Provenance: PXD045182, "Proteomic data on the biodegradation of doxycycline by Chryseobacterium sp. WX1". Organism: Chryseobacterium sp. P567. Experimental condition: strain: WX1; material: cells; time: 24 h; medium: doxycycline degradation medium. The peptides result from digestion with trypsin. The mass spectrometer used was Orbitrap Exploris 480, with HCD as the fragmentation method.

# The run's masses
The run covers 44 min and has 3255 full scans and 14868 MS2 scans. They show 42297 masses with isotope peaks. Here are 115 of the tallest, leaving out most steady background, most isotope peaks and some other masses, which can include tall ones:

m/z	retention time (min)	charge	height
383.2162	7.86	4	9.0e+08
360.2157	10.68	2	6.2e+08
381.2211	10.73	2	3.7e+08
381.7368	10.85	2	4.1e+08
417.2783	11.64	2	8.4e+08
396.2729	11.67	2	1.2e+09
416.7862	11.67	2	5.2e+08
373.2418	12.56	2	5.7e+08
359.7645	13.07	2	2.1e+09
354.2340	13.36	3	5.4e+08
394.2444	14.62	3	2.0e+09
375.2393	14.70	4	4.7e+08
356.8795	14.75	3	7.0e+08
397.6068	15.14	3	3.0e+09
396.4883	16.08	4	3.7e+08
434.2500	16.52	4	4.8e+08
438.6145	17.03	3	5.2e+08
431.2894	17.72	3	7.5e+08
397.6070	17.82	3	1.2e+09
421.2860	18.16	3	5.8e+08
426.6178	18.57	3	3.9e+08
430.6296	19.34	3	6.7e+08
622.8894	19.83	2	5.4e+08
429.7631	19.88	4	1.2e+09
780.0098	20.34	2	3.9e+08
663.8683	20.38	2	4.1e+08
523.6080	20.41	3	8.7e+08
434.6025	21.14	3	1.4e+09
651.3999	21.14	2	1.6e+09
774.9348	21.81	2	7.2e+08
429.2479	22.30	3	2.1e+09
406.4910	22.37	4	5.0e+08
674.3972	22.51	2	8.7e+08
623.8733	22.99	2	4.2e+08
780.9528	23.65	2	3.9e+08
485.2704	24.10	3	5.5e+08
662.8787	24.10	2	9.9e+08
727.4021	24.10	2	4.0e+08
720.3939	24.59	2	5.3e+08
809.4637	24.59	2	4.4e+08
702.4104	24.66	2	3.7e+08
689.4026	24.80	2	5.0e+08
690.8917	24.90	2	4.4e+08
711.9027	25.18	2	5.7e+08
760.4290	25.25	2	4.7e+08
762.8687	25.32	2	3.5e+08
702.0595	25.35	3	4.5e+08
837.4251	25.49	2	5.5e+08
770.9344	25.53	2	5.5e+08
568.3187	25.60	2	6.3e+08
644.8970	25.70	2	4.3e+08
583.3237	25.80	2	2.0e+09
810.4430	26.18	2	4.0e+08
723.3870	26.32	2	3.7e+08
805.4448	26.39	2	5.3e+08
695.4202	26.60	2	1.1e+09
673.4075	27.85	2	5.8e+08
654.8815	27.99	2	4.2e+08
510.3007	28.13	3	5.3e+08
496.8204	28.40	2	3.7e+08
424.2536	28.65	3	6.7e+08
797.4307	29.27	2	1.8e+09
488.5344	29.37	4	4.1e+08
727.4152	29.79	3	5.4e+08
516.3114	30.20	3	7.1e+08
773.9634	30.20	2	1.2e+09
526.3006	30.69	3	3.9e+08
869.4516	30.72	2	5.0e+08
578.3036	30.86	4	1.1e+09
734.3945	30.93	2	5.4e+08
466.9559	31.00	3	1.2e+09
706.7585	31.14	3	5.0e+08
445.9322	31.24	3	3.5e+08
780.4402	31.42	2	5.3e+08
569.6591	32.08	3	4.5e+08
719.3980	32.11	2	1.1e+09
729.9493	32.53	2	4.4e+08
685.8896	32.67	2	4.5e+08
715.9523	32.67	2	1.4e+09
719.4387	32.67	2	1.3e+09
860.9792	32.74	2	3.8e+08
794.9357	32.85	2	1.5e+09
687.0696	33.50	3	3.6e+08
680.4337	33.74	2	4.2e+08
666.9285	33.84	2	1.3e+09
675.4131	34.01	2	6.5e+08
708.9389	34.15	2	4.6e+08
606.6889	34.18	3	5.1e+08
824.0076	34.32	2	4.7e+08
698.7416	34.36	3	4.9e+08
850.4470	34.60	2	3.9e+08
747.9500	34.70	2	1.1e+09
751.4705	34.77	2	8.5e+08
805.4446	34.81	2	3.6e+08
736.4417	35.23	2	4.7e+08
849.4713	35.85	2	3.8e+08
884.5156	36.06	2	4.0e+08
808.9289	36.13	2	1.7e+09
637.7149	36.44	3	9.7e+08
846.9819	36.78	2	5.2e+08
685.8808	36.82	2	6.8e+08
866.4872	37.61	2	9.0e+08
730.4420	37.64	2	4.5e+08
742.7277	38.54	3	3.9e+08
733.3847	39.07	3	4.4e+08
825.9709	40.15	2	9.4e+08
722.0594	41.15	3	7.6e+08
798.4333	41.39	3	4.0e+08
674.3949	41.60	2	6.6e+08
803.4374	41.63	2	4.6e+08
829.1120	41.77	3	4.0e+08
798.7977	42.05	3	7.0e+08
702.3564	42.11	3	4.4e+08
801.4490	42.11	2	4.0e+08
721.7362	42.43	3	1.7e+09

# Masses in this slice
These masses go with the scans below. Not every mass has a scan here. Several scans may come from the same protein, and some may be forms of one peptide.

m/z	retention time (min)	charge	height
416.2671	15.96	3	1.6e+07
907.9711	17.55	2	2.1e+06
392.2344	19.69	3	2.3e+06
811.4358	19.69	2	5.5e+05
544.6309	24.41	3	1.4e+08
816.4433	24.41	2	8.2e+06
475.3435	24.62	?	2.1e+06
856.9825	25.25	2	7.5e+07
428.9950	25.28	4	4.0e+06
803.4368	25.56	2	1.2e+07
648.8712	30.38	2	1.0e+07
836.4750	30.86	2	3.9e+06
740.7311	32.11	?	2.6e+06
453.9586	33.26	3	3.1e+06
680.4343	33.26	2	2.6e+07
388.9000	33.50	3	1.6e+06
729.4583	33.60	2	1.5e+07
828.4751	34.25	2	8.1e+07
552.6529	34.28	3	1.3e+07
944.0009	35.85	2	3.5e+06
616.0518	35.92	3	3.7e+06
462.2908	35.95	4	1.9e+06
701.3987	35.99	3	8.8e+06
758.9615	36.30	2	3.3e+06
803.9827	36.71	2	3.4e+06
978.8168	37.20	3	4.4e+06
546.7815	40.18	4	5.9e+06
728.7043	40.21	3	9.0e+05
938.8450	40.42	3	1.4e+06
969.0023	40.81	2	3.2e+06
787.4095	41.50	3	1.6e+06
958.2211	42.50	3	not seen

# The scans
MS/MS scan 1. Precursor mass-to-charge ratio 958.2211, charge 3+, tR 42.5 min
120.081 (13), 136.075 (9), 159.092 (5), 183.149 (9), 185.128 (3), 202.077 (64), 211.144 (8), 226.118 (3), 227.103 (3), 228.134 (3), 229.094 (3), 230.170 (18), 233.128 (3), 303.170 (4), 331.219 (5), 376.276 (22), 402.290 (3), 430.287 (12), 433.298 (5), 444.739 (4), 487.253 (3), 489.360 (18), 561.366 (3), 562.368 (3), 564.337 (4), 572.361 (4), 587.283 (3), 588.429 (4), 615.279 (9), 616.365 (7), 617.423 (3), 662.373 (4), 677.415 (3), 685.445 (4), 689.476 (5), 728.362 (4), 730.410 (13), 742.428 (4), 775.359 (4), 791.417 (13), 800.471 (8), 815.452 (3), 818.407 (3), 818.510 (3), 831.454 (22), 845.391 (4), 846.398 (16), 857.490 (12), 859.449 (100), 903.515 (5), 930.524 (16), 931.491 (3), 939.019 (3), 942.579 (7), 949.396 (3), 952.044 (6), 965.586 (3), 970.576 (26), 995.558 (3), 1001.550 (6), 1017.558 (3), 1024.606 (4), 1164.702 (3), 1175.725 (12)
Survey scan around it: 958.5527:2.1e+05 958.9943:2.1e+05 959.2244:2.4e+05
Peak labels: 120.081 [imm(F)]; 230.170 [whole tag]; 376.276 [y1]; 487.253 [int. FELP]; 489.360 [y2]; 572.361 [b4]; 588.429 [y3]; 615.279 [int. PPGSFE]; 685.445 [b5]; 689.476 [y4]; 800.471 [b6]; 857.490 [b7]; 903.515 [y14++]; 942.579 [a8]; 952.044 [y15++]; 965.586 [y6]; 970.576 [b8]; 1175.725 [y8]
Shortlist: {"[TMT6plex]-GTIALN[Deamidated]GLPPGSFELPIFETVLK[TMT6plex]": "98%"}
From: alcohol dehydrogenase (adhP, A0A411DJ47, Chryseobacterium indologenes)

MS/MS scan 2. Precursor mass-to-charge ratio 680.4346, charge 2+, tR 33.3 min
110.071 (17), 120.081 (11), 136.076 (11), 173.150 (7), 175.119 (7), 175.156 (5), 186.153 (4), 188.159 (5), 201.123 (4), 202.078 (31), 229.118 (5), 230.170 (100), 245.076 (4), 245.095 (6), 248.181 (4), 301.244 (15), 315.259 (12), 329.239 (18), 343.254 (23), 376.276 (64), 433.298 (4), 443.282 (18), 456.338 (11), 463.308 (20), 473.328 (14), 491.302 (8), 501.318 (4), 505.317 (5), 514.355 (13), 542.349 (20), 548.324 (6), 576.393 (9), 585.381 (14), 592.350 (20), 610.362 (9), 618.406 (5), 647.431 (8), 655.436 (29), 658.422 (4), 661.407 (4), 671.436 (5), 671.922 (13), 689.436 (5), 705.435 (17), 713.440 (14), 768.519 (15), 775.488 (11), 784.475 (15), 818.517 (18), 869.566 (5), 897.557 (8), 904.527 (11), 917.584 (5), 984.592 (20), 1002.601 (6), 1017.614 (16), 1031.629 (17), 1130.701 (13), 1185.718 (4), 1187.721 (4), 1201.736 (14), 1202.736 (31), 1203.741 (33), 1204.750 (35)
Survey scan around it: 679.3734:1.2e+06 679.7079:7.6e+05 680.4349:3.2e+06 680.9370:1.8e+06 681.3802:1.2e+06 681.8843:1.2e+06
Peak labels: 230.170 [whole tag]; 301.244 [a1]; 329.239 [b1]; 376.276 [y1]; 443.282 [b2]; 491.302 [y2]; 514.355 [a3]; 542.349 [b3]; 592.350 [y3]; 655.436 [b4]; 671.922 [precursor-NH3++]; 705.435 [y4]; 768.519 [b5]; 818.517 [y5]; 869.566 [b6]; 917.584 [y6]; 984.592 [b7]; 1031.629 [y7]
Shortlist: {"[TMT6plex]-VNVLITDK[TMT6plex]": "98%"}
From: Cadmium-translocating P-type ATPase (cadA, A0A411DTI4, Chryseobacterium indologenes)

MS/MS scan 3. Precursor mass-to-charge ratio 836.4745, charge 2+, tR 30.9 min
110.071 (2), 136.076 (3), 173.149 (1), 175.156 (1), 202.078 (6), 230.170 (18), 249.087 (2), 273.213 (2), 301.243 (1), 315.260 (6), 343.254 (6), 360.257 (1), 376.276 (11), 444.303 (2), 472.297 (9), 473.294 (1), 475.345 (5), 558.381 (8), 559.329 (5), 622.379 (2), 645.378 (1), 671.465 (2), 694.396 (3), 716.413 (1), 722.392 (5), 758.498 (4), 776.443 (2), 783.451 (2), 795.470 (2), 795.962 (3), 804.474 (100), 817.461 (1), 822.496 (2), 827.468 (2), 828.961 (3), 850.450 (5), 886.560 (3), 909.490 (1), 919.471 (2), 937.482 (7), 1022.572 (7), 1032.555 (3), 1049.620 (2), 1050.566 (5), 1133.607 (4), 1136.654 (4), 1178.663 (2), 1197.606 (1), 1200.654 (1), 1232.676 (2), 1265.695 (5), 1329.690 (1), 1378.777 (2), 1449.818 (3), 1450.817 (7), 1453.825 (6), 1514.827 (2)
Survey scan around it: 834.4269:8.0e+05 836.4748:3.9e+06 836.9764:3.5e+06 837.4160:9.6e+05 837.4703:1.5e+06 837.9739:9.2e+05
Peak labels: 136.076 [imm(Y)]; 230.170 [whole tag]; 315.260 [a1]; 343.254 [b1]; 376.276 [y1]; 444.303 [a2]; 472.297 [b2]; 475.345 [y2]; 558.381 [y3-CH4SO]; 559.329 [b3]; 622.379 [y3]; 671.465 [y4-CH4SO]; 694.396 [a4]; 722.392 [b4]; 758.498 [y5-CH4SO]; 804.474 [precursor-CH4SO++]; 822.496 [y5]; 827.468 [precursor-H2O++]; 850.450 [b5]; 886.560 [y6-CH4SO]; 909.490 [a6]; 919.471 [b6-H2O]; 937.482 [b6]; 1022.572 [a7]; 1032.555 [b7-H2O]; 1049.620 [y7-CH4SO]; 1050.566 [b7]; 1133.607 [b8-CH4SO]; 1136.654 [y8-CH4SO]; 1197.606 [b8]; 1200.654 [y8]; 1232.676 [b9-CH4SO]; 1265.695 [y9-CH4SO]; 1329.690 [y9]
Shortlist: {"[TMT6plex]-IESYQSIM[Oxidation]VK[TMT6plex]": "99%"}
From: Dipeptidyl-peptidase (EU348_11795, A0A411DN70, Chryseobacterium indologenes)

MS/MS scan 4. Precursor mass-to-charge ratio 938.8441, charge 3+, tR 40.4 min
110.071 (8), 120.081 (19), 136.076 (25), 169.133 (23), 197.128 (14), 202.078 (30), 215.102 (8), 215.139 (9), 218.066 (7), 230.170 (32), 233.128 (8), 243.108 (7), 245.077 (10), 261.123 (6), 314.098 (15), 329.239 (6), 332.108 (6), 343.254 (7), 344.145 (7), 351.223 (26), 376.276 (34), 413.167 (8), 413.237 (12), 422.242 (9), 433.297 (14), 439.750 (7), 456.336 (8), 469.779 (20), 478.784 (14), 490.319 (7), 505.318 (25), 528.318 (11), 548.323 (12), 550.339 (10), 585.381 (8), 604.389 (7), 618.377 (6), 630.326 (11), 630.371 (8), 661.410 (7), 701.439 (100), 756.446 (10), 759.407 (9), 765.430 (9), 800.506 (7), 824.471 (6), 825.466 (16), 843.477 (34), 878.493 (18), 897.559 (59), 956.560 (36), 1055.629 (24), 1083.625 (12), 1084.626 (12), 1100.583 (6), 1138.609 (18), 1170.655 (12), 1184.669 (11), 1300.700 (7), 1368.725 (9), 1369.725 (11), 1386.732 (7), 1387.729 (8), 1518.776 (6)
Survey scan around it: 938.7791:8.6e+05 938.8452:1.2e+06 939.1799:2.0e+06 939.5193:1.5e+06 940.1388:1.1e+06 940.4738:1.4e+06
Peak labels: 169.133 [int. PV-CO]; 197.128 [int. PV]; 215.102 [int. VD]; 215.139 [int. IT]; 230.170 [whole tag]; 245.077 [int. DE]; 314.098 [int. DES-H2O]; 332.108 [int. DES]; 343.254 [b1]; 344.145 [int. VDE]; 351.223 [y4++]; 376.276 [y1]; 456.336 [b2]; 505.318 [y2]; 585.381 [b3]; 604.389 [y3]; 701.439 [y4]; 756.446 [b5]; 800.506 [y5]; 825.466 [b6-H2O]; 843.477 [b6]; 897.559 [y6]; 956.560 [b7]; 1055.629 [b8]; 1083.625 [y8]; 1084.626 [y8 isotope]; 1170.655 [b9]; 1184.669 [y9]; 1368.725 [b11-H2O]; 1369.725 [b11-H2O isotope]; 1386.732 [b11]; 1387.729 [b11 isotope]
Shortlist: {"[TMT6plex]-IIEGNSIVDESMITGEPVPVEK[TMT6plex]": "99%"}
From: Cadmium-translocating P-type ATPase (cadA, A0A411DTI4, Chryseobacterium indologenes)

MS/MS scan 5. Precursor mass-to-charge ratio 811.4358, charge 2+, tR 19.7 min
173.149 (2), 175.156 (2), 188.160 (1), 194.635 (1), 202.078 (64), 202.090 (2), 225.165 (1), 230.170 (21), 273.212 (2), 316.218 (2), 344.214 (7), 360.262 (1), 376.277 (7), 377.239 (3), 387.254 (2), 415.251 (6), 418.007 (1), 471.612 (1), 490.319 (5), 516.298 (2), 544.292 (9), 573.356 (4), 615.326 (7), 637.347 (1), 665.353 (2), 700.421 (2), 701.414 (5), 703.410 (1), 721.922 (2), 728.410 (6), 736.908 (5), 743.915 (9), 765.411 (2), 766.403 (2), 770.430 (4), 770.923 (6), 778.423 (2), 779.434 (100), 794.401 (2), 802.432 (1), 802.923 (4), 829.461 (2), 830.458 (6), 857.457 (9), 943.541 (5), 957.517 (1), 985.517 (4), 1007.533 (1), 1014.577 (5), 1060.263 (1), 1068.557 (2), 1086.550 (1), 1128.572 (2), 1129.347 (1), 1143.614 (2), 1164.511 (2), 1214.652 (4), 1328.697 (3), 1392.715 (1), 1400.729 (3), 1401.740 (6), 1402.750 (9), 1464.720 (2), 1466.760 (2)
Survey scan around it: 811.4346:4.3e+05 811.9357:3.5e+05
Peak labels: 230.170 [whole tag]; 316.218 [a1]; 344.214 [b1]; 376.277 [y1]; 387.254 [a2]; 415.251 [b2]; 490.319 [y2]; 516.298 [a3]; 544.292 [b3]; 573.356 [y3-CH4SO]; 615.326 [b4]; 637.347 [y3]; 700.421 [a5]; 701.414 [y4-CH4SO]; 728.410 [b5]; 765.411 [y4]; 779.434 [precursor-CH4SO++]; 802.432 [precursor-H2O++]; 802.923 [precursor-NH3++]; 829.461 [a6]; 830.458 [y5-CH4SO]; 857.457 [b6]; 943.541 [y6-CH4SO]; 957.517 [a7]; 985.517 [b7]; 1007.533 [y6]; 1014.577 [y7-CH4SO]; 1068.557 [b8-CH4SO]; 1143.614 [y8-CH4SO]; 1214.652 [y9-CH4SO]
Shortlist: {"[TMT6plex]-NAEALEQM[Oxidation]NK[TMT6plex]": "99%"}
From: Cadmium-translocating P-type ATPase (cadA, A0A411DTI4, Chryseobacterium indologenes)

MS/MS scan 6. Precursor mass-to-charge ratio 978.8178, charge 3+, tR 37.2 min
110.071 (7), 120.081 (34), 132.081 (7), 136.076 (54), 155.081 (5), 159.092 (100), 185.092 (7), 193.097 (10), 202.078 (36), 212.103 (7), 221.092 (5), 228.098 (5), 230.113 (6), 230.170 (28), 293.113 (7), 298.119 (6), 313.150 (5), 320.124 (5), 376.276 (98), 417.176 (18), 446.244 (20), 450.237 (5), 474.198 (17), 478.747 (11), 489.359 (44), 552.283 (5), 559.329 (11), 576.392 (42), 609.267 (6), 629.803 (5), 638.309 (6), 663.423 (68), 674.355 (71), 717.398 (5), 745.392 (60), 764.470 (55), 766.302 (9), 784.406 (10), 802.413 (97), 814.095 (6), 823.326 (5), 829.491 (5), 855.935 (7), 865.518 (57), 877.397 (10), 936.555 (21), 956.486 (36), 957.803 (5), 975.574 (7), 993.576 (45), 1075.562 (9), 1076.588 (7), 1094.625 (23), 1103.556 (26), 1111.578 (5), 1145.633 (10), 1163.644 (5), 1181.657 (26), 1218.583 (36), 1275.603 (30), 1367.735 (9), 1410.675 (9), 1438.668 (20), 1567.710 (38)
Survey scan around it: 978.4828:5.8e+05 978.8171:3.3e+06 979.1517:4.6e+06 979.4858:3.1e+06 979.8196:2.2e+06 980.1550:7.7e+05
Peak labels: 120.081 [imm(F)]; 136.076 [imm(Y)]; 155.081 [int. GP]; 159.092 [imm(W)]; 193.097 [int. GY-CO]; 212.103 [int. GPG]; 221.092 [int. GY]; 230.113 [int. TGA]; 230.170 [whole tag]; 293.113 [int. YE]; 320.124 [int. GFD]; 376.276 [y1]; 417.176 [int. PGFD]; 446.244 [b2]; 474.198 [int. PGFDG]; 489.359 [y2]; 559.329 [b3]; 576.392 [y3]; 663.423 [y4]; 674.355 [b4]; 717.398 [a5]; 745.392 [b5]; 764.470 [y5]; 784.406 [b6-H2O]; 802.413 [b6]; 865.518 [y6]; 936.555 [y7]; 956.486 [b8]; 975.574 [y8-H2O]; 993.576 [y8]; 1075.562 [a9]; 1094.625 [y9]; 1103.556 [b9]; 1163.644 [y10-H2O]; 1181.657 [y10]; 1218.583 [b10]; 1275.603 [b11]; 1367.735 [y11]; 1410.675 [a12]; 1438.668 [b12]; 1567.710 [b13]
Shortlist: {"[TMT6plex]-TDLDAGPGFDGYEWSTGATTSSIK[TMT6plex]": "99%"}
From: T9SS type B sorting domain-containing protein (EU348_17525, A0A411DR91, Chryseobacterium indologenes)

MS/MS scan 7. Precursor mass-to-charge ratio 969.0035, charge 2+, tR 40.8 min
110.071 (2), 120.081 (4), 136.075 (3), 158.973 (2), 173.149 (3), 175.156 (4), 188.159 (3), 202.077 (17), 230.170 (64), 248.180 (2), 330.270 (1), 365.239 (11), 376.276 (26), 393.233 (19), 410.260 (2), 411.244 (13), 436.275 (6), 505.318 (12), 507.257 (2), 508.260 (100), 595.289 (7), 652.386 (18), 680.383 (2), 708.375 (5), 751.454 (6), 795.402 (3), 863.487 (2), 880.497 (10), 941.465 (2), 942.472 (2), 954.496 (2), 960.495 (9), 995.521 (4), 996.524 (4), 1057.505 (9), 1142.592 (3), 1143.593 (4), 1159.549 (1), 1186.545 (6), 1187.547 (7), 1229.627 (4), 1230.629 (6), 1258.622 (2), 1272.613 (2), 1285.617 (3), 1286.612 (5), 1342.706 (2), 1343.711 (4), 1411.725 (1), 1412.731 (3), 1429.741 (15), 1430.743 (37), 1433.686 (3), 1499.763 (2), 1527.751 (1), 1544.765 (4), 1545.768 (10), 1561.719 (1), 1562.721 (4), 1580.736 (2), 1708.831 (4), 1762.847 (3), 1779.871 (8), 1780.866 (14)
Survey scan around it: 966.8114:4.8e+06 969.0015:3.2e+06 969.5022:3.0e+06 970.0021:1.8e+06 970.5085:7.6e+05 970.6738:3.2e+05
Peak labels: 120.081 [imm(F)]; 136.075 [imm(Y)]; 230.170 [whole tag]; 365.239 [a1]; 376.276 [y1]; 393.233 [b1]; 505.318 [y2]; 508.260 [b2]; 595.289 [b3]; 652.386 [y3]; 680.383 [a4]; 708.375 [b4]; 751.454 [y4]; 795.402 [b5]; 880.497 [y5]; 942.472 [b6]; 960.495 [precursor-NH3++]; 995.521 [y6]; 996.524 [y6 isotope]; 1057.505 [b7]; 1142.592 [y7]; 1143.593 [y7 isotope]; 1186.545 [b8]; 1187.547 [b8 isotope]; 1229.627 [y8]; 1230.629 [y8 isotope]; 1285.617 [b9]; 1342.706 [y9]; 1411.725 [y10-H2O]; 1429.741 [y10]; 1527.751 [y11-NH3]; 1544.765 [y11]; 1561.719 [b11]
Shortlist: {"[TMT6plex]-YN[Deamidated]SLSFDEVFEK[TMT6plex]": "99%"}
From: Uridylate kinase (pyrH, A0A411DTJ0, Chryseobacterium indologenes)

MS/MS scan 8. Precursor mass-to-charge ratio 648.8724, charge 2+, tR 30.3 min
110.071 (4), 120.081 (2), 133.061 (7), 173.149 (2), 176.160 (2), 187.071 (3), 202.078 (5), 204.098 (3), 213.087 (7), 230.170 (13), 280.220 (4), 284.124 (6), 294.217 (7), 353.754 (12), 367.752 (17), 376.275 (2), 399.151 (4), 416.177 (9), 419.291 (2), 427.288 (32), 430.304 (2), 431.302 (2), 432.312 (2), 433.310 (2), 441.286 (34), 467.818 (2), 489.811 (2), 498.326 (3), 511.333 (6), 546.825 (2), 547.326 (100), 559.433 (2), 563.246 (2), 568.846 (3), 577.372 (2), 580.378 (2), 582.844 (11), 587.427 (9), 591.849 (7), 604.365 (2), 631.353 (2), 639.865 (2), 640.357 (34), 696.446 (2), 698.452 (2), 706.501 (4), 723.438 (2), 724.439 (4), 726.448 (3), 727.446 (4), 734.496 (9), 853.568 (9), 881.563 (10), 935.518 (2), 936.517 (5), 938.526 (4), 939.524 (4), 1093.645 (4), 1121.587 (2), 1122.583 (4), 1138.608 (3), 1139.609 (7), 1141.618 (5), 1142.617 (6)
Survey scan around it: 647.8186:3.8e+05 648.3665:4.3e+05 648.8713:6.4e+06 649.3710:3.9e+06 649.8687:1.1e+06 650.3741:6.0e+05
Peak labels: 120.081 [imm(F)]; 133.061 [y1]; 187.071 [y2-NH3]; 204.098 [y2]; 213.087 [int. PD]; 230.170 [whole tag]; 284.124 [int. PDA]; 399.151 [y4-NH3]; 416.177 [y4]; 489.811 [b4++]; 547.326 [b5++]; 559.433 [a1]; 563.246 [y5]; 582.844 [b6++]; 587.427 [b1]; 639.865 [precursor-H2O++]; 640.357 [precursor-NH3++]; 706.501 [a2]; 734.496 [b2]; 853.568 [a3]; 881.563 [b3]; 1093.645 [b5]
Shortlist: {"[TMT6plex]-K[TMT6plex]FFPDAN": "99%"}
From: Dipeptidyl-peptidase (EU348_11795, A0A411DN70, Chryseobacterium indologenes)

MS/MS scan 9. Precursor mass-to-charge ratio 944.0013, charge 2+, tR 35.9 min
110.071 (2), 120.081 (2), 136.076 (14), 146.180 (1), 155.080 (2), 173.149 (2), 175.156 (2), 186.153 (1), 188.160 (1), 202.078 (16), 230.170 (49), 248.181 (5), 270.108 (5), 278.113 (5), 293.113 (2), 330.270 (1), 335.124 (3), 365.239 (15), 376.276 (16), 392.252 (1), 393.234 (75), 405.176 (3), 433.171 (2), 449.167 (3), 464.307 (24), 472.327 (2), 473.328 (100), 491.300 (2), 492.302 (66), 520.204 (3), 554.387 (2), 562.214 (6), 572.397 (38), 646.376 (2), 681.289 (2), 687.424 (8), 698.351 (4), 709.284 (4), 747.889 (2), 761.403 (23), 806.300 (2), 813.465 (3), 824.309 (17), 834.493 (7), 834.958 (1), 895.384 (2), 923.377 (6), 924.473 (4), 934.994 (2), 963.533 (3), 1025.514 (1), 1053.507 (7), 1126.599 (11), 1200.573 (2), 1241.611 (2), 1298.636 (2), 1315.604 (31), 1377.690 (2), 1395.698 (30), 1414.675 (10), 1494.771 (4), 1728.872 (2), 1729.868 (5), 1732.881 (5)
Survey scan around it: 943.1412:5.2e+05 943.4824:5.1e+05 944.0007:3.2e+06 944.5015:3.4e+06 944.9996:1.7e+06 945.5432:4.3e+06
Peak labels: 120.081 [imm(F)]; 136.076 [imm(Y)]; 155.080 [int. PG]; 230.170 [whole tag]; 270.108 [int. PGD]; 293.113 [int. YE]; 365.239 [a1]; 376.276 [y1]; 393.234 [b1]; 433.171 [int. PGDY]; 464.307 [a2]; 473.328 [y2]; 492.302 [b2]; 554.387 [y3-H2O]; 562.214 [int. PGDYE]; 572.397 [y3]; 646.376 [b4]; 687.424 [y4]; 698.351 [y10++]; 709.284 [int. PGDYEF]; 747.889 [y11++]; 761.403 [b5]; 834.493 [y5]; 924.473 [b6]; 934.994 [precursor-H2O++]; 963.533 [y6]; 1025.514 [a7]; 1053.507 [b7]; 1126.599 [y7]; 1200.573 [b8]; 1298.636 [y9]; 1315.604 [b9]; 1377.690 [y10-H2O]; 1395.698 [y10]; 1414.675 [b10]; 1494.771 [y11]
Shortlist: {"[TMT6plex]-YVPGDYEFDVPK[TMT6plex]": "99%"}
From: Dipeptidyl-peptidase (EU348_11795, A0A411DN70, Chryseobacterium indologenes)

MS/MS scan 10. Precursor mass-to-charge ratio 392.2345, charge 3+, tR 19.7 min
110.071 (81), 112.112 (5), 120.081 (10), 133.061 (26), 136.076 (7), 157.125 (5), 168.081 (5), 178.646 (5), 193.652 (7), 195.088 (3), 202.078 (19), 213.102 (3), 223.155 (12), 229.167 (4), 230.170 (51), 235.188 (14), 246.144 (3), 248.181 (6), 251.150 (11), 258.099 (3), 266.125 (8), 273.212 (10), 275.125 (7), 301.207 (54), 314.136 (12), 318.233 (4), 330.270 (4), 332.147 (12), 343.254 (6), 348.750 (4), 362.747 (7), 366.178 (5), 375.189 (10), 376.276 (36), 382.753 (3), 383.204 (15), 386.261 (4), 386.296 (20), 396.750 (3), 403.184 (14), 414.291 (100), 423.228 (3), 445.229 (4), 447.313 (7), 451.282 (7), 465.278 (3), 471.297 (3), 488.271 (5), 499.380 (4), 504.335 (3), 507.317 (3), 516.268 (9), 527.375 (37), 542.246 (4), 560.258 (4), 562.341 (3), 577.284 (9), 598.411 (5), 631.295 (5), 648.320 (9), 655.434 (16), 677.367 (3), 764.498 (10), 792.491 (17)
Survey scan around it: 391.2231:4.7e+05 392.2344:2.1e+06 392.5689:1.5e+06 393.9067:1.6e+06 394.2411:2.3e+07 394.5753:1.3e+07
Peak labels: 110.071 [imm(H)]; 133.061 [y1]; 195.088 [int. GH]; 223.155 [int. HI-CO]; 230.170 [whole tag]; 246.144 [y2]; 251.150 [int. HI]; 266.125 [int. AGH]; 273.212 [a1]; 275.125 [int. HH]; 301.207 [b1]; 332.147 [int. GHH]; 366.178 [y3-NH3]; 383.204 [y3]; 386.296 [a2]; 396.750 [b6++]; 403.184 [int. AGHH]; 414.291 [b2]; 445.229 [int. GHHI]; 465.278 [b7++]; 499.380 [a3]; 527.375 [b3]; 560.258 [y5-NH3]; 577.284 [y5]; 598.411 [b4]; 631.295 [y6-NH3]; 648.320 [y6]; 655.434 [b5]; 764.498 [a6]; 792.491 [b6]
Shortlist: {"[TMT6plex]-AILAGHHIN": "99%"}
From: Magnesium chelatase (EG352_00665, A0AAD0YPE6, Chryseobacterium indologenes)

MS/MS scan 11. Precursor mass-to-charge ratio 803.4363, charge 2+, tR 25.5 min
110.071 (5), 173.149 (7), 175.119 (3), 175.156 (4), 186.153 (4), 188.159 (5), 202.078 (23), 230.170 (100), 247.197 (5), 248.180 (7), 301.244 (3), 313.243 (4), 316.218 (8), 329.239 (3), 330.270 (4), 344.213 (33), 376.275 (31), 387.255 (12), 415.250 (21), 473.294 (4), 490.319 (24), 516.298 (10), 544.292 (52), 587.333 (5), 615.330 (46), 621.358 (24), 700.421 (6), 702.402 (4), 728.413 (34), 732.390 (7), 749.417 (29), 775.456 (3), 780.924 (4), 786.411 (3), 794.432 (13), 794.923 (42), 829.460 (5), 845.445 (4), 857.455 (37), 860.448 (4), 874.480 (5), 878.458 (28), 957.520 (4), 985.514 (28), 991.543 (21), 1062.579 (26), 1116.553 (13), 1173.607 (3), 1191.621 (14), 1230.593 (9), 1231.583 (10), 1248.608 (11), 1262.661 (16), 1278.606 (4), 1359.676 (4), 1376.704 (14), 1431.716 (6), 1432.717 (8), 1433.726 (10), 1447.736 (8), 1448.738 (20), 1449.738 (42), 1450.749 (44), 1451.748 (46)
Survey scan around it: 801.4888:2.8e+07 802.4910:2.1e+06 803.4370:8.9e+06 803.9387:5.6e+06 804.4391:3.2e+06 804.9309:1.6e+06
Compared with scan 5, the neutral mass is about 16.00 Da lighter. Recurring here: scan 5's b2, b3, b4, b5, b6, b7, y1 and y2. Shifted by that mass: that scan's y3 to 621.358, y4 to 749.417, y6 to 991.543.
Peak labels: 230.170 [whole tag]; 316.218 [a1]; 344.213 [b1]; 376.275 [y1]; 387.255 [a2]; 415.250 [b2]; 473.294 [y2-NH3]; 490.319 [y2]; 516.298 [a3]; 544.292 [b3]; 587.333 [a4]; 615.330 [b4]; 621.358 [y3]; 700.421 [a5]; 728.413 [b5]; 732.390 [y4-NH3]; 749.417 [y4]; 794.432 [precursor-H2O++]; 794.923 [precursor-NH3++]; 829.460 [a6]; 857.455 [b6]; 860.448 [y5-H2O]; 878.458 [y5]; 957.520 [a7]; 985.514 [b7]; 991.543 [y6]; 1062.579 [y7]; 1116.553 [b8]; 1173.607 [y8-H2O]; 1191.621 [y8]; 1230.593 [b9]; 1262.661 [y9]
Shortlist: {"[TMT6plex]-NAEALEQMNK[TMT6plex]": "99%"}
From: Cadmium-translocating P-type ATPase (cadA, A0A411DTI4, Chryseobacterium indologenes)

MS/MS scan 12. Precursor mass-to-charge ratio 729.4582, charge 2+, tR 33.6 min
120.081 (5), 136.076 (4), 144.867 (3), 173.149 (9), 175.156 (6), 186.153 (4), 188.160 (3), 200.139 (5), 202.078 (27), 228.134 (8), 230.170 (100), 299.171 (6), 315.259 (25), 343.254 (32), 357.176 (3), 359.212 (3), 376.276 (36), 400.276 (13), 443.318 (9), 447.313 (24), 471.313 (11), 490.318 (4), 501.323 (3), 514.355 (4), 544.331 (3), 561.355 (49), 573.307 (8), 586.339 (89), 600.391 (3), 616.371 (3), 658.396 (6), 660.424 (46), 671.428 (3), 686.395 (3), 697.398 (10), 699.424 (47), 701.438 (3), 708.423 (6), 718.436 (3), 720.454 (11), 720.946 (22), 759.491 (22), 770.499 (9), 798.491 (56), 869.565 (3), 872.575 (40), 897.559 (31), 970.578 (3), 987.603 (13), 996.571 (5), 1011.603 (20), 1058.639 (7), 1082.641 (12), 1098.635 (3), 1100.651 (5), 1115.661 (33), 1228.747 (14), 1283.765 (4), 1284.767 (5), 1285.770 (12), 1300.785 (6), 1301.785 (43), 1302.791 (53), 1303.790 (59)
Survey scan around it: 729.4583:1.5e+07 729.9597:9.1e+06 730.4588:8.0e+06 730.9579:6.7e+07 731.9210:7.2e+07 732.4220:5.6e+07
Peak labels: 230.170 [whole tag]; 315.259 [a1]; 343.254 [b1]; 357.176 [int. GADL]; 376.276 [y1]; 400.276 [b2]; 443.318 [a3]; 447.313 [y2]; 471.313 [b3]; 544.331 [y3-NH3]; 561.355 [y3]; 586.339 [b4]; 660.424 [y4]; 671.428 [a5]; 699.424 [b5]; 720.454 [precursor-H2O++]; 720.946 [precursor-NH3++]; 759.491 [y5]; 770.499 [a6]; 798.491 [b6]; 869.565 [a7]; 872.575 [y6]; 897.559 [b7]; 970.578 [y7-NH3]; 987.603 [y7]; 1011.603 [b8]; 1058.639 [y8]; 1082.641 [b9]; 1098.635 [y9-NH3]; 1115.661 [y9]
Shortlist: {"[TMT6plex]-LGADLVVNAK[TMT6plex]": "99%"}
From: alcohol dehydrogenase (adhP, A0A411DJ47, Chryseobacterium indologenes)

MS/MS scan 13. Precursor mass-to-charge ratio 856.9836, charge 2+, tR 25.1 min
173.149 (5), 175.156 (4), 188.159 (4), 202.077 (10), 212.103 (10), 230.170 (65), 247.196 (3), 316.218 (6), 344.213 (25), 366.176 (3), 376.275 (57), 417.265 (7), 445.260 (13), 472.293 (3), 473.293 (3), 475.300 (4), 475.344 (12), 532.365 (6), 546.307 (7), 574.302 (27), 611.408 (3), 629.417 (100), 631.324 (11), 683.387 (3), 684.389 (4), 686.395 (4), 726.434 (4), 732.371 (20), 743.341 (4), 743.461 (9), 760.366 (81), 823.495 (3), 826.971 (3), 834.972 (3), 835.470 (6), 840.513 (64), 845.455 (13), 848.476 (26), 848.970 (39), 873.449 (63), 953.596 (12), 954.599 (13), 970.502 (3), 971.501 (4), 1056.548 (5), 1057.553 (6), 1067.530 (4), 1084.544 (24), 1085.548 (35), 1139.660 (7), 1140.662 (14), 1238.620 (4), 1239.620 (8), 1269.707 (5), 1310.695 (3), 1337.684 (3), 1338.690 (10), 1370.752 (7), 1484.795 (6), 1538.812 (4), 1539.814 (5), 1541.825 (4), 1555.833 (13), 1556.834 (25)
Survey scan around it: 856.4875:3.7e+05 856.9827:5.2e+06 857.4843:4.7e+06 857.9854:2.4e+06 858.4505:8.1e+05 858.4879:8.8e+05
Peak labels: 212.103 [int. PN]; 230.170 [whole tag]; 316.218 [a1]; 344.213 [b1]; 366.176 [int. PNPG]; 376.275 [y1]; 417.265 [a2]; 445.260 [b2]; 475.344 [y2]; 532.365 [y3]; 546.307 [a3]; 574.302 [b3]; 611.408 [y4-H2O]; 629.417 [y4]; 631.324 [b4]; 726.434 [y5-NH3]; 732.371 [a5]; 743.341 [b5-NH3]; 743.461 [y5]; 760.366 [b5]; 840.513 [y6]; 845.455 [a6]; 848.476 [precursor-NH3++]; 873.449 [b6]; 953.596 [y7]; 954.599 [y7 isotope]; 970.502 [b7]; 971.501 [b7 isotope]; 1056.548 [a8]; 1057.553 [a8 isotope]; 1084.544 [b8]; 1139.660 [y9]; 1238.620 [b10]; 1337.684 [b11]
Shortlist: {"[TMT6plex]-NTEGELPNPGVK[TMT6plex]": "99%"}
From: Dipeptidyl-peptidase (EU348_11795, A0A411DN70, Chryseobacterium indologenes)

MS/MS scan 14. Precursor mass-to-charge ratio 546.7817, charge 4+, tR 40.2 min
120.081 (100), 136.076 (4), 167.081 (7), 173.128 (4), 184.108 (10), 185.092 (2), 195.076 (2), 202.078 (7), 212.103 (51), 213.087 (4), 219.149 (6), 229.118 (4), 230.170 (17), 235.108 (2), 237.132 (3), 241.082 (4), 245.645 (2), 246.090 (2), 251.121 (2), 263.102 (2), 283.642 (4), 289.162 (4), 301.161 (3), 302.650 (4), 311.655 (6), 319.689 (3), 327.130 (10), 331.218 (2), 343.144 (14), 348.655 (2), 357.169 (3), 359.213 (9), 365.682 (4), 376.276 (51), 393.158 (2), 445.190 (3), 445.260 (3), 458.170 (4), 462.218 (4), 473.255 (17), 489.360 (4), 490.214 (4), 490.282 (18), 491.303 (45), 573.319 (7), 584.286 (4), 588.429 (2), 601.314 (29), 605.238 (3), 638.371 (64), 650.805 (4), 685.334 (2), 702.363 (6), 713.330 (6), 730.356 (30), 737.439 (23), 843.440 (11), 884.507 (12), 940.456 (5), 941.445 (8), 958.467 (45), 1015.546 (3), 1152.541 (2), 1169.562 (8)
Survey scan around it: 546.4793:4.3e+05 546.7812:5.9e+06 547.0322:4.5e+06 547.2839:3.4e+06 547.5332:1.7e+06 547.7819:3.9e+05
Peak labels: 120.081 [imm(F)]; 184.108 [int. PN-CO]; 185.092 [int. DP-CO]; 212.103 [int. PN]; 213.087 [int. DP]; 229.118 [int. LD]; 230.170 [whole tag]; 235.108 [int. FD-CO]; 246.090 [int. NM]; 263.102 [int. FD]; 319.689 [y3++]; 327.130 [int. DPN]; 331.218 [a1]; 343.144 [int. PNM]; 359.213 [b1]; 376.276 [y1]; 393.158 [int. NMF]; 445.260 [a2]; 458.170 [int. DPNM]; 473.255 [b2]; 490.214 [int. PNMF]; 491.303 [y2]; 573.319 [a3]; 584.286 [b3-NH3]; 601.314 [b3]; 638.371 [y3]; 702.363 [a4]; 713.330 [b4-NH3]; 730.356 [b4]; 737.439 [y4]; 843.440 [b5]; 884.507 [y5]; 940.456 [b6-H2O]; 941.445 [b6-NH3]; 958.467 [b6]; 1015.546 [y6]; 1152.541 [b8-NH3]; 1169.562 [b8]
Shortlist: {"[TMT6plex]-ENQELDPNMFVFDK[TMT6plex]": "99%"}
From: Outer membrane lipoprotein carrier protein LolA (EG352_02330, A0A1Z3VZT5, Chryseobacterium indologenes)

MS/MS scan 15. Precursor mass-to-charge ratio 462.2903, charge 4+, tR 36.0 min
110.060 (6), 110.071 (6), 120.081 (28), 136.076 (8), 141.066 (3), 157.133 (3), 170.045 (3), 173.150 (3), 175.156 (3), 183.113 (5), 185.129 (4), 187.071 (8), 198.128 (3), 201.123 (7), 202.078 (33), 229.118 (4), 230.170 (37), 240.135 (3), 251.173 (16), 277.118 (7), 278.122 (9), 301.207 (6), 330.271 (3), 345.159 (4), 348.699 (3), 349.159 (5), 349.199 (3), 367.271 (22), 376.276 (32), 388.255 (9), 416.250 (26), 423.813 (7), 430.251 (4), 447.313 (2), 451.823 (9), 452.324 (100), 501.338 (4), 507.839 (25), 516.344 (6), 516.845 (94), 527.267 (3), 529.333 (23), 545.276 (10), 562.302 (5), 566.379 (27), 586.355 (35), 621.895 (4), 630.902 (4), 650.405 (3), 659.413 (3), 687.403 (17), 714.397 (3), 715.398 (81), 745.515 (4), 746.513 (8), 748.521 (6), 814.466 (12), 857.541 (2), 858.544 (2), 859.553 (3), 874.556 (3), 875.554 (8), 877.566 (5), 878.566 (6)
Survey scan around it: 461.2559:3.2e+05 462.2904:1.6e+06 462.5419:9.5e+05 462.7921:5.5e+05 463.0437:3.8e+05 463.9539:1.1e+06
Peak labels: 187.071 [int. GE]; 201.123 [int. EV-CO]; 229.118 [int. EV]; 230.170 [whole tag]; 367.271 [y2++]; 376.276 [y1]; 388.255 [a1]; 416.250 [b1]; 423.813 [y3++]; 452.324 [y4++]; 501.338 [a2]; 507.839 [y5-H2O++]; 516.845 [y5++]; 529.333 [b2]; 566.379 [y6++]; 586.355 [b3]; 621.895 [y7-H2O++]; 630.902 [y7++]; 650.405 [y8-H2O++]; 659.413 [y8++]; 687.403 [a4]; 715.398 [b4]; 814.466 [b5]
Shortlist: {"[TMT6plex]-WIGEVEGLK[TMT6plex]K[TMT6plex]": "99%"}
From: Dipeptidyl-peptidase (EU348_11795, A0A411DN70, Chryseobacterium indologenes)

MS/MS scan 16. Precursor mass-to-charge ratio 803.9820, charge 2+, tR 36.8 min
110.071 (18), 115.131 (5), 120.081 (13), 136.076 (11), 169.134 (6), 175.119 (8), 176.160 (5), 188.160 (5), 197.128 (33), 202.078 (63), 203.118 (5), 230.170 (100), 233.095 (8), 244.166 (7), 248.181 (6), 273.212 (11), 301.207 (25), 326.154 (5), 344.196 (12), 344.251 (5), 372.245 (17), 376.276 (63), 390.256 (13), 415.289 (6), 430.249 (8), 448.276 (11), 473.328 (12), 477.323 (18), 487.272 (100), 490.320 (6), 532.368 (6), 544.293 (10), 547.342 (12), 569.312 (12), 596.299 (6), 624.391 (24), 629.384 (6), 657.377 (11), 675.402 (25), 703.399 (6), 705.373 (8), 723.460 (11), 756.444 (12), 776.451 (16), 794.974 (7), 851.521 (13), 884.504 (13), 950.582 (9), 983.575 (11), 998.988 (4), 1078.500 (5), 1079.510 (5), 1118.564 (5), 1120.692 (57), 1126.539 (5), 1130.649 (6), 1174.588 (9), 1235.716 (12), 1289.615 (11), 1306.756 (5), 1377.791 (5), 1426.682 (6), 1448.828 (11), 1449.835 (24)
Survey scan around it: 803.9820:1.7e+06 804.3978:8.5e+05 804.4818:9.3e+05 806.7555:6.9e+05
Peak labels: 120.081 [imm(F)]; 230.170 [whole tag]; 273.212 [a1]; 301.207 [b1]; 344.251 [a2]; 372.245 [b2]; 376.276 [y1]; 477.323 [y2]; 487.272 [b3]; 544.293 [b4]; 624.391 [y3]; 629.384 [a5]; 657.377 [b5]; 723.460 [y4]; 756.444 [b6]; 794.974 [precursor-H2O++]; 851.521 [y5]; 884.504 [b7]; 950.582 [y6]; 983.575 [b8]; 1120.692 [y8]; 1130.649 [b9]; 1235.716 [y9]; 1306.756 [y10]
Shortlist: {"[TMT6plex]-AAN[Deamidated]GIVQVFTK[TMT6plex]": "99%"}
From: SusC/RagA family TonB-linked outer membrane protein (EU348_08340, A0A411DLD7, Chryseobacterium indologenes)

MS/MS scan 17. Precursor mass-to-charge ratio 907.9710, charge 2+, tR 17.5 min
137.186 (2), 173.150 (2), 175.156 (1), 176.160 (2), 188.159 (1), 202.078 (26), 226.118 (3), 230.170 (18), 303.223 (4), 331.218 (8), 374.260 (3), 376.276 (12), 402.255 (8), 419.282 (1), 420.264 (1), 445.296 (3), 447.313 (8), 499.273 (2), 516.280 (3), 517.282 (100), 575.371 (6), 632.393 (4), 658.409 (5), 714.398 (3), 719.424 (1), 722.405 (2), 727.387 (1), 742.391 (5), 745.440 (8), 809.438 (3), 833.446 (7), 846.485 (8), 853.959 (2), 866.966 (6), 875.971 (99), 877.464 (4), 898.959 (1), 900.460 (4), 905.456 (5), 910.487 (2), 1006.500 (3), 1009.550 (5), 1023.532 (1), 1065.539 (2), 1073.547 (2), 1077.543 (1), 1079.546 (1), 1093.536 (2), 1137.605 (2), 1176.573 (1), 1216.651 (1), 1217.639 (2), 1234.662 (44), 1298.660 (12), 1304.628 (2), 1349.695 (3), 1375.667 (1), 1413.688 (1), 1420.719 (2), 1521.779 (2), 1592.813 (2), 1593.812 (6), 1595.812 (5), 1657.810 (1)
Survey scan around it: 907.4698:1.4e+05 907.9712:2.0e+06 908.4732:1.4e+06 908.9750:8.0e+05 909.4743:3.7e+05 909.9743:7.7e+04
Peak labels: 230.170 [whole tag]; 303.223 [a1]; 331.218 [b1]; 374.260 [a2]; 376.276 [y1]; 402.255 [b2]; 447.313 [y2]; 499.273 [b3-H2O]; 517.282 [b3]; 575.371 [y3]; 658.409 [y4-CH4SO]; 714.398 [a5]; 722.405 [y4]; 742.391 [b5]; 745.440 [y5-CH4SO]; 809.438 [y5]; 846.485 [y6-CH4SO]; 875.971 [precursor-CH4SO++]; 877.464 [a6]; 898.959 [precursor-H2O++]; 905.456 [b6]; 910.487 [y6]; 1006.500 [b7]; 1009.550 [y7-CH4SO]; 1065.539 [a8]; 1073.547 [y7]; 1093.536 [b8]; 1137.605 [y8-CH4SO]; 1176.573 [b9-CH4SO]; 1234.662 [y9-CH4SO]; 1298.660 [y9]; 1304.628 [b10-CH4SO]; 1349.695 [y10-CH4SO]; 1375.667 [b11-CH4SO]; 1413.688 [y10]; 1420.719 [y11-CH4SO]
Shortlist: {"[TMT6plex]-TADPQYTSM[Oxidation]QAK[TMT6plex]": "99%"}
From: Dipeptidyl-peptidase (EU348_11795, A0A411DN70, Chryseobacterium indologenes)

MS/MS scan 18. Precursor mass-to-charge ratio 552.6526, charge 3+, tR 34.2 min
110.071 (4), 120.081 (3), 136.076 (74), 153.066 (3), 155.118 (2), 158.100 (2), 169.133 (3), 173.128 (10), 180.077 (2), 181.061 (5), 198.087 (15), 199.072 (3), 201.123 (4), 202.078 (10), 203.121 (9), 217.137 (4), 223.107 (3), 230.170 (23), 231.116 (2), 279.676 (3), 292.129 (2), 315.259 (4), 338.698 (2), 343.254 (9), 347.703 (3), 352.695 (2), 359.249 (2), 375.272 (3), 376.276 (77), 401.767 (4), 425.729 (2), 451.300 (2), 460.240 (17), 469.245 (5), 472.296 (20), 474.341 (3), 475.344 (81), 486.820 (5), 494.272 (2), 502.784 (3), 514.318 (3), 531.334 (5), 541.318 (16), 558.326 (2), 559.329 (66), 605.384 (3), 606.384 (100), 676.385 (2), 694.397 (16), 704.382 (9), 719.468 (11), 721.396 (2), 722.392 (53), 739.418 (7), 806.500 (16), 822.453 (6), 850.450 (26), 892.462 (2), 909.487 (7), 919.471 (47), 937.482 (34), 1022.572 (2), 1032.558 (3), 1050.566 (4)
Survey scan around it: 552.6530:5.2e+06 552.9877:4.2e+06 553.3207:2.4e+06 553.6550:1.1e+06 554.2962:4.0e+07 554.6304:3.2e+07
Relative to scan 3, the neutral mass is about 16.00 Da lighter. Recurring here: that scan's b2, b3, b4, b5, b6, b7, y1 and y2. Moved by the same mass: scan 3's y3 to 606.384, y5 to 806.500.
Peak labels: 136.076 [imm(Y)]; 173.128 [int. SI-CO]; 201.123 [int. SI]; 203.121 [int. MV-CO]; 230.170 [whole tag]; 231.116 [int. MV]; 292.129 [int. YQ]; 315.259 [a1]; 343.254 [b1]; 359.249 [y1-NH3]; 376.276 [y1]; 472.296 [b2]; 475.344 [y2]; 531.334 [a3]; 541.318 [b3-H2O]; 559.329 [b3]; 606.384 [y3]; 694.397 [a4]; 704.382 [b4-H2O]; 719.468 [y4]; 722.392 [b4]; 806.500 [y5]; 822.453 [a5]; 850.450 [b5]; 909.487 [a6]; 919.471 [b6-H2O]; 937.482 [b6]; 1022.572 [a7]; 1032.558 [b7-H2O]; 1050.566 [b7]
Shortlist: {"[TMT6plex]-IESYQSIMVK[TMT6plex]": "99%"}
From: Dipeptidyl-peptidase (EU348_11795, A0A411DN70, Chryseobacterium indologenes)

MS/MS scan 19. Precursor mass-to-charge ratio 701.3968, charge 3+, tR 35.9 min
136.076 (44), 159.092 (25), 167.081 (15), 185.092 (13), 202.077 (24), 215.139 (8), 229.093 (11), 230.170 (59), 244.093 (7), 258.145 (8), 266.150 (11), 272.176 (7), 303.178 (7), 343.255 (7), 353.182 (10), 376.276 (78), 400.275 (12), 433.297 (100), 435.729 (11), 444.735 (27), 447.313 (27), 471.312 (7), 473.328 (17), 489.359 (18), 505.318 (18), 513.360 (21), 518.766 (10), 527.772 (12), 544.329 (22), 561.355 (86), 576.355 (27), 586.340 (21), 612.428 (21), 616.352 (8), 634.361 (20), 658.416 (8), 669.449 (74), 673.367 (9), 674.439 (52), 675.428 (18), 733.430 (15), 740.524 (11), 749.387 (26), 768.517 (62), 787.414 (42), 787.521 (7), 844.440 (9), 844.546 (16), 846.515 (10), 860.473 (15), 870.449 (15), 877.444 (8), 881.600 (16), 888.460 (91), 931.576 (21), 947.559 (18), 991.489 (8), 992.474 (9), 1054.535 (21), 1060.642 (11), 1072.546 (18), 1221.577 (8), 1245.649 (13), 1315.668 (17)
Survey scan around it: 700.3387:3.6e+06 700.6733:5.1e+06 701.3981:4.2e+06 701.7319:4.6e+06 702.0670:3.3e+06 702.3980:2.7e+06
Peak labels: 167.081 [int. PS-H2O]; 185.092 [int. PS]; 230.170 [whole tag]; 244.093 [int. QD]; 258.145 [int. SGL]; 343.255 [b1]; 376.276 [y1]; 433.297 [y2]; 471.312 [b2]; 544.329 [y3-NH3]; 561.355 [y3]; 586.340 [b3]; 673.367 [b4]; 674.439 [y4]; 787.414 [b5]; 787.521 [y5]; 844.546 [y6]; 870.449 [b6-H2O]; 888.460 [b6]; 931.576 [y7]; 1054.535 [b8-H2O]; 1072.546 [b8]; 1315.668 [b11]
Shortlist: {"[TMT6plex]-LQDSNTPSVSGLLQGK[TMT6plex]": "99%"}
From: SusC/RagA family TonB-linked outer membrane protein (EU348_08340, A0A411DLD7, Chryseobacterium indologenes)

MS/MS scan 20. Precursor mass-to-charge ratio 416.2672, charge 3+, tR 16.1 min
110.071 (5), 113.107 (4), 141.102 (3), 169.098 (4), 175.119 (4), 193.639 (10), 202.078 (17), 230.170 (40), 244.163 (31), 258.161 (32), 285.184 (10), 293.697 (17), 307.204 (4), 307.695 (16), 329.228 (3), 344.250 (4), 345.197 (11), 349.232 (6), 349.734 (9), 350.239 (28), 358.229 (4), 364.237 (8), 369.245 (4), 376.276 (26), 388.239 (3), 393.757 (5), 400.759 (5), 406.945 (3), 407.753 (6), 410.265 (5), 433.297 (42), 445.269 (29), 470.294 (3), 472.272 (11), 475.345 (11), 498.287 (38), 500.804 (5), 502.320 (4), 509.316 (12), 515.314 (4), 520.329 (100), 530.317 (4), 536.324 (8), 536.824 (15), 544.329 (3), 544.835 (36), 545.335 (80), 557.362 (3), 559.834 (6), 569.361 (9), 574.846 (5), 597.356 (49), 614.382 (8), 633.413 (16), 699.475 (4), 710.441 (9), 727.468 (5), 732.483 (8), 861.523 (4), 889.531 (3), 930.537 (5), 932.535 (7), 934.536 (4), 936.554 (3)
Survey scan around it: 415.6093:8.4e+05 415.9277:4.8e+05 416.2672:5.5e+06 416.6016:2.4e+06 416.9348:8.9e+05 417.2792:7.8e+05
Peak labels: 193.639 [b1++]; 230.170 [whole tag]; 258.161 [b2++]; 307.695 [b3++]; 358.229 [y5-NH3++]; 364.237 [b4++]; 376.276 [y1]; 407.753 [b5++]; 410.265 [precursor-H2O+++]; 433.297 [y2]; 498.287 [b2-NH3]; 502.320 [y3-H2O]; 515.314 [b2]; 520.329 [y3]; 597.356 [b3-NH3]; 614.382 [b3]; 633.413 [y4]; 699.475 [a4]; 710.441 [b4-NH3]; 727.468 [b4]; 732.483 [y5]; 861.523 [y6]
Shortlist: {"[TMT6plex]-REVISGK[TMT6plex]": "99%"}
From: Lipocalin-like domain-containing protein (EU348_09475, A0A411DM71, Chryseobacterium indologenes)

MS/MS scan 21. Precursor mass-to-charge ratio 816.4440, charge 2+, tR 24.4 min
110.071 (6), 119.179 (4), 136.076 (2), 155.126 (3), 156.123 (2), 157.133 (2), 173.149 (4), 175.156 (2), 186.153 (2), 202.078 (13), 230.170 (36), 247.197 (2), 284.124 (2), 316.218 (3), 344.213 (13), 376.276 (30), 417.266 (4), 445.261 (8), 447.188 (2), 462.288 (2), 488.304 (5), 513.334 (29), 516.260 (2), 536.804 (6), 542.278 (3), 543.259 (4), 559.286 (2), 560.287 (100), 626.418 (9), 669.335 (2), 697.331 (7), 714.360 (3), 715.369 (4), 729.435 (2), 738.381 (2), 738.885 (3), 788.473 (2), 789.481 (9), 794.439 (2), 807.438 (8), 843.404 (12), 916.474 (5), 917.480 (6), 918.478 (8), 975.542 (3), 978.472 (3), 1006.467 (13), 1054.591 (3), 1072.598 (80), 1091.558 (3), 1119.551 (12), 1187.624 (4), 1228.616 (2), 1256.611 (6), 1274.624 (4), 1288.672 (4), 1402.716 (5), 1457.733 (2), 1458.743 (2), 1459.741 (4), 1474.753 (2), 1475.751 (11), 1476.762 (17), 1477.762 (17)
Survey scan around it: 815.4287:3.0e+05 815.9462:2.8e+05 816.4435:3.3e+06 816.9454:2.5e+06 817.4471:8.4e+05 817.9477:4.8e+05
Peak labels: 110.071 [imm(H)]; 136.076 [imm(Y)]; 230.170 [whole tag]; 284.124 [int. PGE]; 316.218 [a1]; 344.213 [b1]; 376.276 [y1]; 417.266 [a2]; 445.261 [b2]; 447.188 [int. PGEY]; 513.334 [y2]; 536.804 [y7++]; 542.278 [b3-H2O]; 543.259 [b3-NH3]; 560.287 [b3]; 626.418 [y3]; 697.331 [b5-NH3]; 714.360 [b5]; 789.481 [y4]; 807.438 [precursor-H2O++]; 843.404 [b6]; 975.542 [y6]; 978.472 [a7]; 1006.467 [b7]; 1054.591 [y7-H2O]; 1072.598 [y7]; 1091.558 [a8]; 1119.551 [b8]; 1187.624 [y8]; 1228.616 [a9]; 1256.611 [b9]; 1288.672 [y9]
Shortlist: {"[TMT6plex]-NTDPGEYLHK[TMT6plex]": "99%"}
From: alcohol dehydrogenase (adhP, A0A411DJ47, Chryseobacterium indologenes)

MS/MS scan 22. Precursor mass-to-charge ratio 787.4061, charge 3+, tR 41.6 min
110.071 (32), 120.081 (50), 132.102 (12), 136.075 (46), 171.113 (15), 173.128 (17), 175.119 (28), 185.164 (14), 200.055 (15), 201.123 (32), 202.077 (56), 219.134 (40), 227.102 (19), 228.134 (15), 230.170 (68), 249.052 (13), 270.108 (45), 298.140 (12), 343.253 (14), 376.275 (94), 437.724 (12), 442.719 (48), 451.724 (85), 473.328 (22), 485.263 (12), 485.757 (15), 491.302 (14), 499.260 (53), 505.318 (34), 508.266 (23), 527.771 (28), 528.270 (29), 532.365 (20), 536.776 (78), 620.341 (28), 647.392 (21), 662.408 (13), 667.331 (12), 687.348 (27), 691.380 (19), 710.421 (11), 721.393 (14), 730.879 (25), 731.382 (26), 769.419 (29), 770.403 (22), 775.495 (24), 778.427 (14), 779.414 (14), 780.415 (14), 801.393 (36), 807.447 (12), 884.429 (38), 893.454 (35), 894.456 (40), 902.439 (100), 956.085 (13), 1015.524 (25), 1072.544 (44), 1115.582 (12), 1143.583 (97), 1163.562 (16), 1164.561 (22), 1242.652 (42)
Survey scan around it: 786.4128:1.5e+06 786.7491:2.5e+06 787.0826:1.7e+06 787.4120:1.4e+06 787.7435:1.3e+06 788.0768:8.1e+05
Peak labels: 136.075 [imm(Y)]; 230.170 [whole tag]; 343.253 [b1]; 376.275 [y1]; 532.365 [y3]; 647.392 [y4]; 662.408 [b4]; 775.495 [b5]; 778.427 [y5]
Shortlist: {"[TMT6plex]-IVYGLYADDDDLMN[Deamidated]GVK[TMT6plex]": "30%"}
From: DUF3341 domain-containing protein (EG352_15720, A0A1Z3W6S6, Chryseobacterium indologenes), if the peptide is right

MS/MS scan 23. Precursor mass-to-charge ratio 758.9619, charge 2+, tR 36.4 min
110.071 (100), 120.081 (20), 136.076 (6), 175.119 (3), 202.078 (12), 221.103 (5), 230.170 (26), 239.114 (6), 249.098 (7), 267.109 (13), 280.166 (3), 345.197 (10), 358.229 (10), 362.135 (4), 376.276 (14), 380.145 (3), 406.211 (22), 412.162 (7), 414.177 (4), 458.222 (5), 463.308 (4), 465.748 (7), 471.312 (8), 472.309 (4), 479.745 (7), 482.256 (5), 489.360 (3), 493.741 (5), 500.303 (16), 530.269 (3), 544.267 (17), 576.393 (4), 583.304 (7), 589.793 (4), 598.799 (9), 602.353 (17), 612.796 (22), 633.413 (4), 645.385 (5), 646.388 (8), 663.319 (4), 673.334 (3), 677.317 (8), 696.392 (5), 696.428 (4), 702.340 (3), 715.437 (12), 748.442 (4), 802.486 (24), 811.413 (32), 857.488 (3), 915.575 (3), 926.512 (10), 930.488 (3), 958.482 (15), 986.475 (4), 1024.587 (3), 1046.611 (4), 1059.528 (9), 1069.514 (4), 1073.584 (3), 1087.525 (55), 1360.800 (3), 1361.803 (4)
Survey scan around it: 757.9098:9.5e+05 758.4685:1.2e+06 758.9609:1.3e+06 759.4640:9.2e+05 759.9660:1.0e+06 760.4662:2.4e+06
Peak labels: 230.170 [whole tag]; 358.229 [b1]; 376.276 [y1]; 471.312 [b2]; 489.360 [y2]; 576.393 [y3]; 602.353 [b3]; 715.437 [b4]; 802.486 [y5]; 915.575 [y6]; 1046.611 [y7]
Shortlist: {"[TMT6plex]-QIMIPESLK[TMT6plex]": "99%"}
From: Cadmium-translocating P-type ATPase (cadA, A0A411DTI4, Chryseobacterium indologenes)

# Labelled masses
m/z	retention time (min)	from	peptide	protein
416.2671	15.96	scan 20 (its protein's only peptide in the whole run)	[TMT6plex]-REVISGK[TMT6plex]	Lipocalin-like domain-containing protein (A0A411DM71) (rests on one peptide)
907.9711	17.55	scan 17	[TMT6plex]-TADPQYTSM[Oxidation]QAK[TMT6plex]	Dipeptidyl-peptidase (A0A411DN70)
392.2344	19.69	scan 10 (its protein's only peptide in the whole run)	[TMT6plex]-AILAGHHIN	Magnesium chelatase (A0AAD0YPE6) (rests on one peptide)
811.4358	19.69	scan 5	[TMT6plex]-NAEALEQM[Oxidation]NK[TMT6plex]	cadA
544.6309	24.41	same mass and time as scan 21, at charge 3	[TMT6plex]-NTDPGEYLHK[TMT6plex]	adhP
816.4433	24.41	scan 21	[TMT6plex]-NTDPGEYLHK[TMT6plex]	adhP
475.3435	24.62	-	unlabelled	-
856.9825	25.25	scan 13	[TMT6plex]-NTEGELPNPGVK[TMT6plex]	Dipeptidyl-peptidase (A0A411DN70)
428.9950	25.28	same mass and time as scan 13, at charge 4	[TMT6plex]-NTEGELPNPGVK[TMT6plex]	Dipeptidyl-peptidase (A0A411DN70)
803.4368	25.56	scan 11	[TMT6plex]-NAEALEQMNK[TMT6plex]	cadA
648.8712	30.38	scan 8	[TMT6plex]-K[TMT6plex]FFPDAN	Dipeptidyl-peptidase (A0A411DN70)
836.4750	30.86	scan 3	[TMT6plex]-IESYQSIM[Oxidation]VK[TMT6plex]	Dipeptidyl-peptidase (A0A411DN70)
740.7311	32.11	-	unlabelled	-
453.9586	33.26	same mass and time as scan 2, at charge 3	[TMT6plex]-VNVLITDK[TMT6plex]	cadA
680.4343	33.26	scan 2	[TMT6plex]-VNVLITDK[TMT6plex]	cadA
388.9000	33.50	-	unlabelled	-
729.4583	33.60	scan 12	[TMT6plex]-LGADLVVNAK[TMT6plex]	adhP
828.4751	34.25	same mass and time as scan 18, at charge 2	[TMT6plex]-IESYQSIMVK[TMT6plex]	Dipeptidyl-peptidase (A0A411DN70)
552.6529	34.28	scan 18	[TMT6plex]-IESYQSIMVK[TMT6plex]	Dipeptidyl-peptidase (A0A411DN70)
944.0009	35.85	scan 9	[TMT6plex]-YVPGDYEFDVPK[TMT6plex]	Dipeptidyl-peptidase (A0A411DN70)
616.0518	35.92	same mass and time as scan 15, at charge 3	[TMT6plex]-WIGEVEGLK[TMT6plex]K[TMT6plex]	Dipeptidyl-peptidase (A0A411DN70)
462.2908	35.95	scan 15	[TMT6plex]-WIGEVEGLK[TMT6plex]K[TMT6plex]	Dipeptidyl-peptidase (A0A411DN70)
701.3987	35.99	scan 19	[TMT6plex]-LQDSNTPSVSGLLQGK[TMT6plex]	SusC/RagA family TonB-linked outer membrane protein (A0A411DLD7)
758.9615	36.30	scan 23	[TMT6plex]-QIMIPESLK[TMT6plex]	cadA
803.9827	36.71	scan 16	[TMT6plex]-AAN[Deamidated]GIVQVFTK[TMT6plex]	SusC/RagA family TonB-linked outer membrane protein (A0A411DLD7)
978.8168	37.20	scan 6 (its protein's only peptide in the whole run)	[TMT6plex]-TDLDAGPGFDGYEWSTGATTSSIK[TMT6plex]	T9SS type B sorting domain-containing protein (A0A411DR91) (rests on one peptide)
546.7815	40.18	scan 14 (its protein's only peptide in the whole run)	[TMT6plex]-ENQELDPNMFVFDK[TMT6plex]	Outer membrane lipoprotein carrier protein LolA (A0A1Z3VZT5) (rests on one peptide)
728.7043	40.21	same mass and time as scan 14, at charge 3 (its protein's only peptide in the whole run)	[TMT6plex]-ENQELDPNMFVFDK[TMT6plex]	Outer membrane lipoprotein carrier protein LolA (A0A1Z3VZT5) (rests on one peptide)
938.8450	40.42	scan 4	[TMT6plex]-IIEGNSIVDESMITGEPVPVEK[TMT6plex]	cadA
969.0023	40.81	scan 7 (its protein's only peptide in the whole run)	[TMT6plex]-YN[Deamidated]SLSFDEVFEK[TMT6plex]	pyrH (rests on one peptide)
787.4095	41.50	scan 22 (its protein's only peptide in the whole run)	[TMT6plex]-IVYGLYADDDDLMN[Deamidated]GVK[TMT6plex] (only a guess)	DUF3341 domain-containing protein (A0A1Z3W6S6), if the peptide is right (rests on one peptide)
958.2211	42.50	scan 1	[TMT6plex]-GTIALN[Deamidated]GLPPGSFELPIFETVLK[TMT6plex]	adhP

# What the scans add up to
- Scans 1, 12 and 21: 3 peptides of alcohol dehydrogenase (adhP, A0A411DJ47, Chryseobacterium indologenes). These scans cover residues 211-230 and 259-281 of its 344 residues.
- Scans 2, 4, 5, 11 and 23: 4 peptides of Cadmium-translocating P-type ATPase (cadA, A0A411DTI4, Chryseobacterium indologenes). These scans cover residues 478-499, 625-642 and 731-739 of its 955 residues.
- Scans 3, 8, 9, 13, 15, 17 and 18: 6 peptides of Dipeptidyl-peptidase (EU348_11795, A0A411DN70, Chryseobacterium indologenes). These scans cover residues 108-119, 162-171, 329-338, 529-540, 560-566 and 600-611 of its 712 residues.
- Scans 16 and 19: 2 peptides of SusC/RagA family TonB-linked outer membrane protein (EU348_08340, A0A411DLD7, Chryseobacterium indologenes). These scans cover residues 64-79 and 151-161 of its 914 residues.